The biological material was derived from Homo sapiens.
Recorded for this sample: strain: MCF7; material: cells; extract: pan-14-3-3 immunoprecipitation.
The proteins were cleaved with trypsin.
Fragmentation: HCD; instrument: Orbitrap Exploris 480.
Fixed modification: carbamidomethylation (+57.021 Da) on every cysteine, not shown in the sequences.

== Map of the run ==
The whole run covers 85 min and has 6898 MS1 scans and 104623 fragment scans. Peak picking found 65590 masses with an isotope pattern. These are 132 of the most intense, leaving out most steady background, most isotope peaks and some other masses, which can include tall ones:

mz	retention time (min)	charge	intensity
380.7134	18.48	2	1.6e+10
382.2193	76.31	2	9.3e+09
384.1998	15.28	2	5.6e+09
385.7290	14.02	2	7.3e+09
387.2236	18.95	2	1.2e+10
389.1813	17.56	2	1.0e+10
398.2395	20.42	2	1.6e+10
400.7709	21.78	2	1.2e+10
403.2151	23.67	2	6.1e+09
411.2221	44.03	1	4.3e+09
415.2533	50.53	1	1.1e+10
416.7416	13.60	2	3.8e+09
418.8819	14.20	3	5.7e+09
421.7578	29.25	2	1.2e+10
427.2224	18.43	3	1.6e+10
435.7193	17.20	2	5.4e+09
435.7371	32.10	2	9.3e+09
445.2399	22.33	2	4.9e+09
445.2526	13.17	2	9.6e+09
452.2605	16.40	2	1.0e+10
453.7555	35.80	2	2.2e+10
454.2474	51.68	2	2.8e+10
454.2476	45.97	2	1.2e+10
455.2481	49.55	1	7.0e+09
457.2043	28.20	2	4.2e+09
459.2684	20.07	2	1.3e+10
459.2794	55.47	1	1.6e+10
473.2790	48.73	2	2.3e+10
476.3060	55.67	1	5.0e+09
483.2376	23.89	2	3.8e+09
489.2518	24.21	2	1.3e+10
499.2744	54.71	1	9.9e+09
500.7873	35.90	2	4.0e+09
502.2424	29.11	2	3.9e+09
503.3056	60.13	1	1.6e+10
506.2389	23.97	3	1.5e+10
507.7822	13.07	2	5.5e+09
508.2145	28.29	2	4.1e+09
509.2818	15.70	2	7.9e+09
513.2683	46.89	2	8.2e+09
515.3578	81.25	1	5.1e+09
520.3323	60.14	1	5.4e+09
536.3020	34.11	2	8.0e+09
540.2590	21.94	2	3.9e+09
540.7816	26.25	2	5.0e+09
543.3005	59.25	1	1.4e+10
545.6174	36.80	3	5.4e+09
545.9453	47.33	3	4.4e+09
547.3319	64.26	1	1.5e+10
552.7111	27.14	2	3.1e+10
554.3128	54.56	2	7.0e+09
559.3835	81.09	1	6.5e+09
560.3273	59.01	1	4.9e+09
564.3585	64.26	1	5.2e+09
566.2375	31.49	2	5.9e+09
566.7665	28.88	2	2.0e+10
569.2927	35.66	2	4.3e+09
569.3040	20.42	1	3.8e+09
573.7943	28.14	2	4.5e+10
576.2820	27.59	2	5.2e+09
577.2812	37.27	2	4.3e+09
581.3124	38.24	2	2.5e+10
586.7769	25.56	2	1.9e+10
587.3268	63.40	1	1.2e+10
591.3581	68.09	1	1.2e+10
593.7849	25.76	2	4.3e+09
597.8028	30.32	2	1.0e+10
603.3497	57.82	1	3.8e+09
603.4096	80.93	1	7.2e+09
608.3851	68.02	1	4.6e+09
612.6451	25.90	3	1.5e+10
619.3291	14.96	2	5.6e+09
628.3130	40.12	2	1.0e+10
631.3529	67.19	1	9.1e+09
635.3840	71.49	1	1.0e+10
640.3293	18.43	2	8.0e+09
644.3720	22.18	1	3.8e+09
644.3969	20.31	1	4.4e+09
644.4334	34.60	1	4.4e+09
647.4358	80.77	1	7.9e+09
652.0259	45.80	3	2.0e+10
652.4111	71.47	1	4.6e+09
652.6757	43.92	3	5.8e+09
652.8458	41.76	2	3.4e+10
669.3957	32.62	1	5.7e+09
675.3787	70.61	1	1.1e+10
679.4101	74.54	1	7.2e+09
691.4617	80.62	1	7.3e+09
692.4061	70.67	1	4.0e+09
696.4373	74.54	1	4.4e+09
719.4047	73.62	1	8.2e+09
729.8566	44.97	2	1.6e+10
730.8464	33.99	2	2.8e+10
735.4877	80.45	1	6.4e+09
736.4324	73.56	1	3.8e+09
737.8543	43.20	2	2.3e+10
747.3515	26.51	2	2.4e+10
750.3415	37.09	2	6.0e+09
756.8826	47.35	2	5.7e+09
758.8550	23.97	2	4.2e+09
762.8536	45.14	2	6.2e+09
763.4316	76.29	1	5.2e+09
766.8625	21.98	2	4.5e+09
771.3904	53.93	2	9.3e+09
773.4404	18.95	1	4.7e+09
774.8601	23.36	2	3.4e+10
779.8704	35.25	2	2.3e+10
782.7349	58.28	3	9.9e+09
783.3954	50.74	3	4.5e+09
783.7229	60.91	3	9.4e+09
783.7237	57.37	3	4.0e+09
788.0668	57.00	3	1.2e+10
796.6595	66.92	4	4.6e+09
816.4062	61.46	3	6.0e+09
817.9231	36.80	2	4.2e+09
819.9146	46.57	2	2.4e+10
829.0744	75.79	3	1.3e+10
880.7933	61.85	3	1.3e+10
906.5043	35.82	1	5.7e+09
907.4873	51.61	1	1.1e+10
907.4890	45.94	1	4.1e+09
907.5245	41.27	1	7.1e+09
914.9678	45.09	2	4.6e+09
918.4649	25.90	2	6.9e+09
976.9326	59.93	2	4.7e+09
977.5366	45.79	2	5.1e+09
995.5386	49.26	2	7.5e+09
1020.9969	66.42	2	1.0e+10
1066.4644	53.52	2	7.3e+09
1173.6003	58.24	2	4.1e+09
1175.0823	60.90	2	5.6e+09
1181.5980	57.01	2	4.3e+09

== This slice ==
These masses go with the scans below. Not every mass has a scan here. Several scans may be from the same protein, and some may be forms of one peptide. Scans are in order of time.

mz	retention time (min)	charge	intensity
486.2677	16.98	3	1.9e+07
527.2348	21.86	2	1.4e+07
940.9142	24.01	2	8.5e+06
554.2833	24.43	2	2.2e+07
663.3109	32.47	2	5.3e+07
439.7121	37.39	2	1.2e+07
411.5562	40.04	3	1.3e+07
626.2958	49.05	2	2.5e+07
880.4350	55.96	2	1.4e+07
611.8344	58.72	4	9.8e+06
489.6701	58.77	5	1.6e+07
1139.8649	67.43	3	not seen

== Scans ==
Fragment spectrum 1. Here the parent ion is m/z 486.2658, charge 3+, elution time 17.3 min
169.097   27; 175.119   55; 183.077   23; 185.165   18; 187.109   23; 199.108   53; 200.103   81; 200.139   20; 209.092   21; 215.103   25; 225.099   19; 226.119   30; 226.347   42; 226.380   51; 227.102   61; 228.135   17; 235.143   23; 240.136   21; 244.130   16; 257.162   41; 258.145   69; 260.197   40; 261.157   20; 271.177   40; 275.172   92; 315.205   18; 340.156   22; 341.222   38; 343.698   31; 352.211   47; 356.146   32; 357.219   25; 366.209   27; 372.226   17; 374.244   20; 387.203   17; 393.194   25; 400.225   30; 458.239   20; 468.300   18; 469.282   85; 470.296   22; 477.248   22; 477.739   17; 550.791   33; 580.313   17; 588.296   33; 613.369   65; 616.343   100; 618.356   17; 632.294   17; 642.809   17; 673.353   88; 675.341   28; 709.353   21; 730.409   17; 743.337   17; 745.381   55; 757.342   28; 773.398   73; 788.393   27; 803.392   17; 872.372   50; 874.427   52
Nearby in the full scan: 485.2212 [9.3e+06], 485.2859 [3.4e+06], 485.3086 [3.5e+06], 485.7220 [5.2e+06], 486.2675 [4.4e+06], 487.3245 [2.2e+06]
Candidate peptides: {"KVEPPT[Dehydrated]PQEPGPAK": "35%"}
Source protein: Myosin phosphatase Rho-interacting protein (MPRIP, Q6WCQ1), if the peptide is right
Ion assignments: {"200.139": "y2-H2O", "235.143": "y5++", "315.205": "y3", "357.219": "b3", "366.209": "b7++", "372.226": "y4", "469.282": "y5", "550.791": "y11++", "580.313": "y6-H2O", "616.343": "b6-H2O", "709.353": "y7-NH3"}

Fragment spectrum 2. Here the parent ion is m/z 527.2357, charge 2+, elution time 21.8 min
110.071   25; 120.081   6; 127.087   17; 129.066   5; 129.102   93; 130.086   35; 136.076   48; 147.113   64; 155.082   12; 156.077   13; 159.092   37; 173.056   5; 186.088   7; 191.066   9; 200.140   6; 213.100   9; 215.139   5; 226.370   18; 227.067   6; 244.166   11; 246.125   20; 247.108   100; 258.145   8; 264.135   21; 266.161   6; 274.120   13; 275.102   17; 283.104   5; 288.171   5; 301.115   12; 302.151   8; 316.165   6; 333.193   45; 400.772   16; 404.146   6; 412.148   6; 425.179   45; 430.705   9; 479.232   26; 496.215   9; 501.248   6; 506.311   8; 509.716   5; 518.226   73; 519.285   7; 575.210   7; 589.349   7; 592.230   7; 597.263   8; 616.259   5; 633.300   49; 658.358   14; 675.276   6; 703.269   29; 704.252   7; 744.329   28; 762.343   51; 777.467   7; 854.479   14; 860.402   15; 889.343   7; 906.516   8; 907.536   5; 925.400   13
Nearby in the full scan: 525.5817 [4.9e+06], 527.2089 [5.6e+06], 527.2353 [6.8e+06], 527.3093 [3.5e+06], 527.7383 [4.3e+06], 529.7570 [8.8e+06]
Candidate peptides: {"QYEDGQWK": "99%"}
Source protein: Myosin phosphatase Rho-interacting protein (MPRIP, Q6WCQ1)
Ion assignments: {"129.102": "y1-H2O", "130.086": "y1-NH3", "136.076": "Y immonium", "147.113": "y1", "159.092": "W immonium", "173.056": "DG internal", "186.088": "GQ internal", "264.135": "a2", "274.120": "b2-H2O", "275.102": "b2-NH3", "301.115": "DGQ internal", "316.165": "y2-NH3", "333.193": "y2", "404.146": "b3-NH3", "501.248": "y4-NH3", "518.226": "prec-H2O++", "575.210": "b5-H2O", "633.300": "y5", "703.269": "b6-H2O", "704.252": "b6-NH3", "744.329": "y6-H2O", "762.343": "y6", "889.343": "b7-H2O", "925.400": "y7"}

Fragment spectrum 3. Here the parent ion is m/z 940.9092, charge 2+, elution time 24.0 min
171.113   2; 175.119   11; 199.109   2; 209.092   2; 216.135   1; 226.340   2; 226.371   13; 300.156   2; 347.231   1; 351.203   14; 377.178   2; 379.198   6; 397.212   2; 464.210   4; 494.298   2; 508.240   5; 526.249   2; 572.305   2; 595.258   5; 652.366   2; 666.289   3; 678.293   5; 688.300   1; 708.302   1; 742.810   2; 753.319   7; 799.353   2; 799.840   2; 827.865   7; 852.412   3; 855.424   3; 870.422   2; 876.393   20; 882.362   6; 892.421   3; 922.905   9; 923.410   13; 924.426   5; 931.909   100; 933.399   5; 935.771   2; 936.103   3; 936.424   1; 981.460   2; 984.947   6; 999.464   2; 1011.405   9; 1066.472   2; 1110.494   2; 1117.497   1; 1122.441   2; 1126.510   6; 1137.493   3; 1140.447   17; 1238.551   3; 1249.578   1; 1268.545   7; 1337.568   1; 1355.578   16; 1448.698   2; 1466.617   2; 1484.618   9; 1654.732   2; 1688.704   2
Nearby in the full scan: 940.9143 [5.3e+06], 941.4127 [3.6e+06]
Candidate peptides: {"EPGLESKEEESAMSSDR": "99%"}
Source protein: Myosin phosphatase Rho-interacting protein (MPRIP, Q6WCQ1)
Ion assignments: {"171.113": "GL internal", "175.119": "y1", "199.109": "a2", "209.092": "b2-H2O", "216.135": "SK internal", "300.156": "GLE internal", "377.178": "y3", "379.198": "b4-H2O", "397.212": "b4", "464.210": "y4", "508.240": "b5-H2O", "526.249": "b5", "666.289": "y6", "678.293": "y12++", "742.810": "y13++", "753.319": "y7", "799.353": "y14++", "827.865": "y15++", "852.412": "b8-H2O", "870.422": "b8", "876.393": "y16++", "882.362": "y8", "931.909": "prec-H2O++", "981.460": "b9-H2O", "999.464": "b9", "1011.405": "y9", "1110.494": "b10-H2O", "1122.441": "y10-H2O", "1140.447": "y10", "1268.545": "y11", "1337.568": "y12-H2O", "1355.578": "y12", "1466.617": "y13-H2O", "1484.618": "y13", "1654.732": "y15", "1688.704": "b16-H2O"}

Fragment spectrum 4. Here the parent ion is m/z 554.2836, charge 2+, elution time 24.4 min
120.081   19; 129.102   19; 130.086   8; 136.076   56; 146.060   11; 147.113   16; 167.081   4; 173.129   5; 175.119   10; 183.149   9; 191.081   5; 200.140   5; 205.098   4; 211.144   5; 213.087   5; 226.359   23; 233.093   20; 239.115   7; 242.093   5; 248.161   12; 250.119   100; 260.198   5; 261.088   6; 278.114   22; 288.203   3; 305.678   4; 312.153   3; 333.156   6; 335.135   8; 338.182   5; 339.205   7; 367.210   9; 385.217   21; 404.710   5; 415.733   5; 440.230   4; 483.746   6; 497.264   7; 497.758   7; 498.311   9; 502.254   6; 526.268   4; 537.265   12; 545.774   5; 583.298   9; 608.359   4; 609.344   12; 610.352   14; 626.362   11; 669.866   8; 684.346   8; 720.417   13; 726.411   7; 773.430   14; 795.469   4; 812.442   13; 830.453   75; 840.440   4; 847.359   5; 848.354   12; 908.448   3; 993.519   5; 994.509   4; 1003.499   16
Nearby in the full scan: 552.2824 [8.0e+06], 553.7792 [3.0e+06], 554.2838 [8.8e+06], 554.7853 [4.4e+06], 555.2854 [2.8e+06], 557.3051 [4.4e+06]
Candidate peptides: {"NYGFQIHTK": "99%"}
Source protein: Myosin phosphatase Rho-interacting protein (MPRIP, Q6WCQ1) (or a close relative)
Ion assignments: {"120.081": "F immonium", "129.102": "y1-H2O", "130.086": "y1-NH3", "136.076": "Y immonium", "147.113": "y1", "205.098": "GF internal", "239.115": "HT internal", "248.161": "y2", "250.119": "a2", "261.088": "b2-NH3", "278.114": "b2", "333.156": "GFQ internal", "335.135": "b3", "367.210": "y3-H2O", "385.217": "y3", "415.733": "y7++", "497.264": "y8++", "545.774": "prec-NH3++", "608.359": "y5-H2O", "626.362": "y5", "773.430": "y6", "812.442": "y7-H2O", "830.453": "y7", "993.519": "y8"}

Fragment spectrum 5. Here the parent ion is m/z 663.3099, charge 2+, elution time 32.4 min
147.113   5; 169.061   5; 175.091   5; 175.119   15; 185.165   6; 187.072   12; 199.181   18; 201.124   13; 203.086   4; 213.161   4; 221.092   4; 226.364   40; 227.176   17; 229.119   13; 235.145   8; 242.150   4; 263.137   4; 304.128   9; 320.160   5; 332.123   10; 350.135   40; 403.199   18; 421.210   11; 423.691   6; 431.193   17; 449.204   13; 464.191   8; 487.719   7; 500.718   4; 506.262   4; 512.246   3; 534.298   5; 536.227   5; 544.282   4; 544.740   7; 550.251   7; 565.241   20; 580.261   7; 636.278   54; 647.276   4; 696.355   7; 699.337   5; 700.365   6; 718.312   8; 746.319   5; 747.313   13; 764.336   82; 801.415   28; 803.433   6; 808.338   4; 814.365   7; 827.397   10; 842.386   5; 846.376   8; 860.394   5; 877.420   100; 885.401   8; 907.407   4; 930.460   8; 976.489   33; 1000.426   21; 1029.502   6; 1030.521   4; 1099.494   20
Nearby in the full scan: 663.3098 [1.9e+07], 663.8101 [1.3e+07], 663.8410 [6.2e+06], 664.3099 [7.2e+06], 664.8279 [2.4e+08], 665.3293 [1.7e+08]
Candidate peptides: {"EGYVLQATCER": "99%"}
Source protein: Myosin phosphatase Rho-interacting protein (MPRIP, Q6WCQ1)
Ion assignments: {"169.061": "b2-H2O", "175.119": "y1", "185.165": "VL-CO internal", "187.072": "b2", "213.161": "VL internal", "221.092": "GY internal", "235.145": "YV-CO internal", "242.150": "LQ internal", "263.137": "YV internal", "320.160": "GYV internal", "332.123": "b3-H2O", "350.135": "b3", "421.210": "a4", "431.193": "b4-H2O", "449.204": "b4", "464.191": "y3", "544.282": "b5-H2O", "565.241": "y4", "636.278": "y5", "746.319": "y6-H2O", "747.313": "y6-NH3", "764.336": "y6", "860.394": "y7-NH3", "877.420": "y7", "976.489": "y8"}

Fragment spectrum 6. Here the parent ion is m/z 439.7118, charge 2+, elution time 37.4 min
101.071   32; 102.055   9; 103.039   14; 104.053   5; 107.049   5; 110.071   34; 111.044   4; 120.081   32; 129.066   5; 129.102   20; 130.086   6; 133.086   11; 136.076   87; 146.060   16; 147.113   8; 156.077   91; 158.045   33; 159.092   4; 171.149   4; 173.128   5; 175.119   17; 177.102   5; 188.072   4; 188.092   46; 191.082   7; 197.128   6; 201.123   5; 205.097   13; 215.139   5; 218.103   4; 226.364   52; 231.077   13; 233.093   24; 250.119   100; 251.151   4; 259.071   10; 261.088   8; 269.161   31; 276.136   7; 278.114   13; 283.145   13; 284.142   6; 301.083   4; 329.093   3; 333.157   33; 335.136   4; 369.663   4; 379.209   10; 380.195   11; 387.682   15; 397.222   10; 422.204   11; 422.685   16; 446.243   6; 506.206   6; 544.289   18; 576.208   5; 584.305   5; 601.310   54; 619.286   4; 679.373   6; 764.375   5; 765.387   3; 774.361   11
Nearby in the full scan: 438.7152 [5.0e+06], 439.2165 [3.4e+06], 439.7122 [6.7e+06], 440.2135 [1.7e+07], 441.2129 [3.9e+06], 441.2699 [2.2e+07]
Compared with scan 4, the neutral mass is about 229.14 Da lighter. The peaks in common include that scan's b2 and b3. Moved by the same mass: scan 4's y3 to 156.077 (y1 here), y5 to 397.222 (y3 here), y6 to 544.289 (y4 here), y7 to 601.310 (y5 here), y8 to 764.375 (y6 here).
Candidate peptides: {"NYGFQIH": "99%"}
Source protein: Myosin phosphatase Rho-interacting protein (MPRIP, Q6WCQ1) (or a close relative)
Ion assignments: {"101.071": "Q immonium", "110.071": "H immonium", "120.081": "F immonium", "136.076": "Y immonium", "156.077": "y1", "177.102": "GF-CO internal", "205.097": "GF internal", "250.119": "a2", "251.151": "y2-H2O", "261.088": "b2-NH3", "269.161": "y2", "276.136": "FQ internal", "278.114": "b2", "333.157": "GFQ internal", "335.136": "b3", "379.209": "y3-H2O", "380.195": "y3-NH3", "397.222": "y3", "446.243": "GFQI internal", "544.289": "y4", "601.310": "y5", "764.375": "y6"}

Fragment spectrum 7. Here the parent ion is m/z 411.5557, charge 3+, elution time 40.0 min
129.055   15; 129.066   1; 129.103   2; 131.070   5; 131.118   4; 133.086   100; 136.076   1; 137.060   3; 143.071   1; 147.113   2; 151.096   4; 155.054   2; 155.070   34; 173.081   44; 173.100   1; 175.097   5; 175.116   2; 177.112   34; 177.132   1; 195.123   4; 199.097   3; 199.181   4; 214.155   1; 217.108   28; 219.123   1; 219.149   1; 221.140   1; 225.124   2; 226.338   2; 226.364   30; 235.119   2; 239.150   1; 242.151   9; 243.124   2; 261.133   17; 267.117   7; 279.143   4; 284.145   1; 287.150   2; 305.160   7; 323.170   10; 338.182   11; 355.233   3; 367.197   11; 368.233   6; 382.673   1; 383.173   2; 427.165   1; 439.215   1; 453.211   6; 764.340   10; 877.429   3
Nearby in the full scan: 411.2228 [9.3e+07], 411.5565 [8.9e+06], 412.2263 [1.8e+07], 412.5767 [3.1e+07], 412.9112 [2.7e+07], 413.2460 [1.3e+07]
Candidate peptides: {"QLLLSENCVR with an M+1 precursor": "35%"}
Source protein: Nuclear receptor-interacting protein 1 (NRIP1, P48552), if the peptide is right
Ion assignments: {"175.116": "y1", "214.155": "a2", "225.124": "b2-NH3", "242.151": "b2", "355.233": "b3", "382.673": "y6++", "383.173": "y6++ iso1", "439.215": "y7++", "764.340": "y6", "877.429": "y7"}

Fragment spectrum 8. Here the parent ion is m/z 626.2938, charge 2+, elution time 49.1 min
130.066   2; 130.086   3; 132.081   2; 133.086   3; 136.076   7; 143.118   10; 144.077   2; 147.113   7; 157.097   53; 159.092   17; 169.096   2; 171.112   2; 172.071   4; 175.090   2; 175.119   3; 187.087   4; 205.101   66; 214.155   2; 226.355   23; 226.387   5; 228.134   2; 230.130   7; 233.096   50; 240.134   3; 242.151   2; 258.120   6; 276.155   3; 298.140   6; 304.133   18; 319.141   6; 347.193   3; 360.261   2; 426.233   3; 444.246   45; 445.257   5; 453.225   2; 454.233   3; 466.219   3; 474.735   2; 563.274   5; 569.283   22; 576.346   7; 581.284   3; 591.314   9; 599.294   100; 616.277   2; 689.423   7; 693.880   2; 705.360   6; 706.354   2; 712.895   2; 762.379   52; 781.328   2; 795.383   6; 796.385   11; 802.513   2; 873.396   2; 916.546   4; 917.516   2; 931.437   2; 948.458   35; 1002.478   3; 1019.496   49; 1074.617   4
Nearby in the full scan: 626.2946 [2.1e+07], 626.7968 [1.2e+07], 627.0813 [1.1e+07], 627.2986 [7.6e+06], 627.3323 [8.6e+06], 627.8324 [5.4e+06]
Candidate peptides: {"TMAWGNFPAEK": "99%"}
Source protein: CREB-regulated transcription coactivator 2 (CRTC2, Q53ET0)
Ion assignments: {"130.086": "y1-NH3", "144.077": "GN-CO internal", "147.113": "y1", "159.092": "W immonium", "169.096": "PA internal", "172.071": "GN internal", "205.101": "a2", "233.096": "b2", "276.155": "y2", "298.140": "PAE internal", "304.133": "b3", "319.141": "GNF internal", "347.193": "y3", "426.233": "y4-H2O", "444.246": "y4", "466.219": "y8-NH3++", "474.735": "y8++", "591.314": "y5", "705.360": "y6", "762.379": "y7", "931.437": "y8-NH3", "948.458": "y8", "1002.478": "y9-NH3", "1019.496": "y9"}

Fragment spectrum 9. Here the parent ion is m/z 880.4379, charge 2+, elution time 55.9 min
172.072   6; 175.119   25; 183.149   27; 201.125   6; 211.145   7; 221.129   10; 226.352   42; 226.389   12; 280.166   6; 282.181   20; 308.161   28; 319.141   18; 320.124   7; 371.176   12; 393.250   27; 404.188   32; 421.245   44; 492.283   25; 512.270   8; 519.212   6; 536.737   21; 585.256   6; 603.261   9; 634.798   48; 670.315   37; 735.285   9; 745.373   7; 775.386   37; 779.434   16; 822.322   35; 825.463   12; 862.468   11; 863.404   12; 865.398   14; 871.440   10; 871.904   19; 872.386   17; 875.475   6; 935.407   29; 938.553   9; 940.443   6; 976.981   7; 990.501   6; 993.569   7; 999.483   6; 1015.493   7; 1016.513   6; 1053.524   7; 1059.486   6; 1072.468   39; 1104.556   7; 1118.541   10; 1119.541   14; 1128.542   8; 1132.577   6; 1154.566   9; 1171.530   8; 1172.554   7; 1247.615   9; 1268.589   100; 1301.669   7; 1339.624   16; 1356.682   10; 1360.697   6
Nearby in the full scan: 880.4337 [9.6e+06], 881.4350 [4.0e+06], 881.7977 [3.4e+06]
Candidate peptides: {"[Gln->pyro-Glu]-QVPIAPVHLSSEDGGDR": "99%"}
Source protein: Myosin phosphatase Rho-interacting protein (MPRIP, Q6WCQ1)
Ion assignments: {"175.119": "y1", "183.149": "PI-CO internal", "201.125": "LS internal", "211.145": "PI internal", "280.166": "a3", "282.181": "PIA internal", "308.161": "b3", "393.250": "a4", "404.188": "y4", "421.245": "b4", "492.283": "b5", "519.212": "y5", "536.737": "y10++", "634.798": "y12++", "670.315": "y13++", "735.285": "y7", "775.386": "y15++", "822.322": "y8", "825.463": "b8", "935.407": "y9", "938.553": "b9", "1072.468": "y10", "1171.530": "y11", "1268.589": "y12", "1339.624": "y13", "1356.682": "b13"}

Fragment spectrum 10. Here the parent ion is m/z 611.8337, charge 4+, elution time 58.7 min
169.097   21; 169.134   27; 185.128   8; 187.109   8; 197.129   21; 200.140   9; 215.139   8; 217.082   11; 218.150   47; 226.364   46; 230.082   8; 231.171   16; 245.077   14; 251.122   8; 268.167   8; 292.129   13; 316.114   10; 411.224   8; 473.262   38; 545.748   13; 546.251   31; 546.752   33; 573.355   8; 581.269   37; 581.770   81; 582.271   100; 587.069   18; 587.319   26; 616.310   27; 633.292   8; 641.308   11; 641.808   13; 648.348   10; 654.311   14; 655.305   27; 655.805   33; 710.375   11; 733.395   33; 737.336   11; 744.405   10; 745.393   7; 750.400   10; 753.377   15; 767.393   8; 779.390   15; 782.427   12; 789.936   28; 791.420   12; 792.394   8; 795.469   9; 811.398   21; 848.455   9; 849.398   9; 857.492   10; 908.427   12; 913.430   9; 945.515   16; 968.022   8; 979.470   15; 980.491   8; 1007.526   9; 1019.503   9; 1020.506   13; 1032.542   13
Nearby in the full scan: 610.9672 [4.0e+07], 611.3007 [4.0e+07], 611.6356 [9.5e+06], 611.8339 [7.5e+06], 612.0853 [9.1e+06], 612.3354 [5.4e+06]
Candidate peptides: {"VPAIEENLLDDKHLLKPWDAK": "99%"}
Source protein: CREB-regulated transcription coactivator 2 (CRTC2, Q53ET0)
Ion assignments: {"169.134": "a2", "197.129": "b2", "200.140": "y2-H2O", "218.150": "y2", "268.167": "b3", "411.224": "PAIE internal", "587.069": "y20++++", "587.319": "y20++++ iso1", "616.310": "y5", "654.311": "PAIEEN internal", "733.395": "y12++", "744.405": "y6", "753.377": "b7", "782.427": "y20+++", "789.936": "y13++", "848.455": "b8-H2O", "857.492": "y7", "968.022": "y16++", "1032.542": "y17++"}

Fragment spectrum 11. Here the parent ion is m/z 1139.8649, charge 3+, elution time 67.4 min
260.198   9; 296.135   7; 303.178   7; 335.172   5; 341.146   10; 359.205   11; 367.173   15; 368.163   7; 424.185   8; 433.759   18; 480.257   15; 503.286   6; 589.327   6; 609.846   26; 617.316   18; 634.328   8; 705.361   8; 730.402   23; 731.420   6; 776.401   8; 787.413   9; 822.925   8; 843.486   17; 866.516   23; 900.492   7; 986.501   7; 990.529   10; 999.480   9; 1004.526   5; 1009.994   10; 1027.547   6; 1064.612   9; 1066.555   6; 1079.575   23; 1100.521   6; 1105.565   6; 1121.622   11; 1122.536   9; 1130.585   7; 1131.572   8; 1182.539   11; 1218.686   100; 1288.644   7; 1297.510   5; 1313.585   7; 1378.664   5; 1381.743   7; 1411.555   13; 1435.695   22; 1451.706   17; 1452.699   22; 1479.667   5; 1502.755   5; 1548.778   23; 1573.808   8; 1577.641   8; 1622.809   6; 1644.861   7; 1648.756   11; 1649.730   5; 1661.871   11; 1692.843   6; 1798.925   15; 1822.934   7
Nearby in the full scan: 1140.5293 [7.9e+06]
Candidate peptides: {"T[Phospho]SSDSALHTSVMNPSPQDTYPGPTPPSILPSR": "20%", "TSSDSALHTS[Phospho]VMNPSPQDTYPGPTPPSILPSR": "15%", "TSSDS[Phospho]ALHTSVMNPSPQDTYPGPTPPSILPSR": "15%", "TSS[Phospho]DSALHTSVMNPSPQDTYPGPTPPSILPSR": "15%"}
Source protein: CREB-regulated transcription coactivator 2 (CRTC2, Q53ET0), if the peptide is right
Ion assignments for the leading candidate: {"341.146": "PQD internal", "359.205": "y3", "433.759": "y8++", "609.846": "y12++", "866.516": "y8", "1064.612": "y10", "1121.622": "y11", "1218.686": "y12", "1297.510": "b12", "1313.585": "b13-H3PO4", "1381.743": "y13", "1411.555": "b13", "1577.641": "b15-H2O", "1822.934": "y17"}

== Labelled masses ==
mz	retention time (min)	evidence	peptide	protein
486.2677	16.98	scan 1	KVEPPT[Dehydrated]PQEPGPAK (only a guess)	MPRIP, if the peptide is right
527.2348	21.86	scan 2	QYEDGQWK	MPRIP
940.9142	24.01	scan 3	EPGLESKEEESAMSSDR	MPRIP
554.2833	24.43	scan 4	NYGFQIHTK	MPRIP (or a close relative)
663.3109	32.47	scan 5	EGYVLQATCER	MPRIP
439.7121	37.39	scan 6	NYGFQIH	MPRIP (or a close relative)
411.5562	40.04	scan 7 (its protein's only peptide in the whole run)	QLLLSENCVR with an M+1 precursor (only a guess)	NRIP1, if the peptide is right (rests on one peptide)
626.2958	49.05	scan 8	TMAWGNFPAEK	CRTC2
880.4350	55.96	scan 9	[Gln->pyro-Glu]-QVPIAPVHLSSEDGGDR	MPRIP
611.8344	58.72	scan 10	VPAIEENLLDDKHLLKPWDAK	CRTC2
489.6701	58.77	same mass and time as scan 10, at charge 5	VPAIEENLLDDKHLLKPWDAK	CRTC2
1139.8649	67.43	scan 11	T[Phospho]SSDSALHTSVMNPSPQDTYPGPTPPSILPSR (only a guess)	CRTC2, if the peptide is right

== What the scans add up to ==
- Scans 2, 3, 4, 5, 6 and 9: 6 peptides of Myosin phosphatase Rho-interacting protein (MPRIP, Q6WCQ1). These scans cover residues 238-254, 397-404, 449-457, 653-669 and 716-726 of its 1025 residues. 2 of the peptides could also come from a close relative. Scan 1 may belong here too.
- Scans 8 and 10: 2 peptides of CREB-regulated transcription coactivator 2 (CRTC2, Q53ET0). These scans cover residues 146-156 and 213-233 of its 693 residues. Scan 11 may belong here too.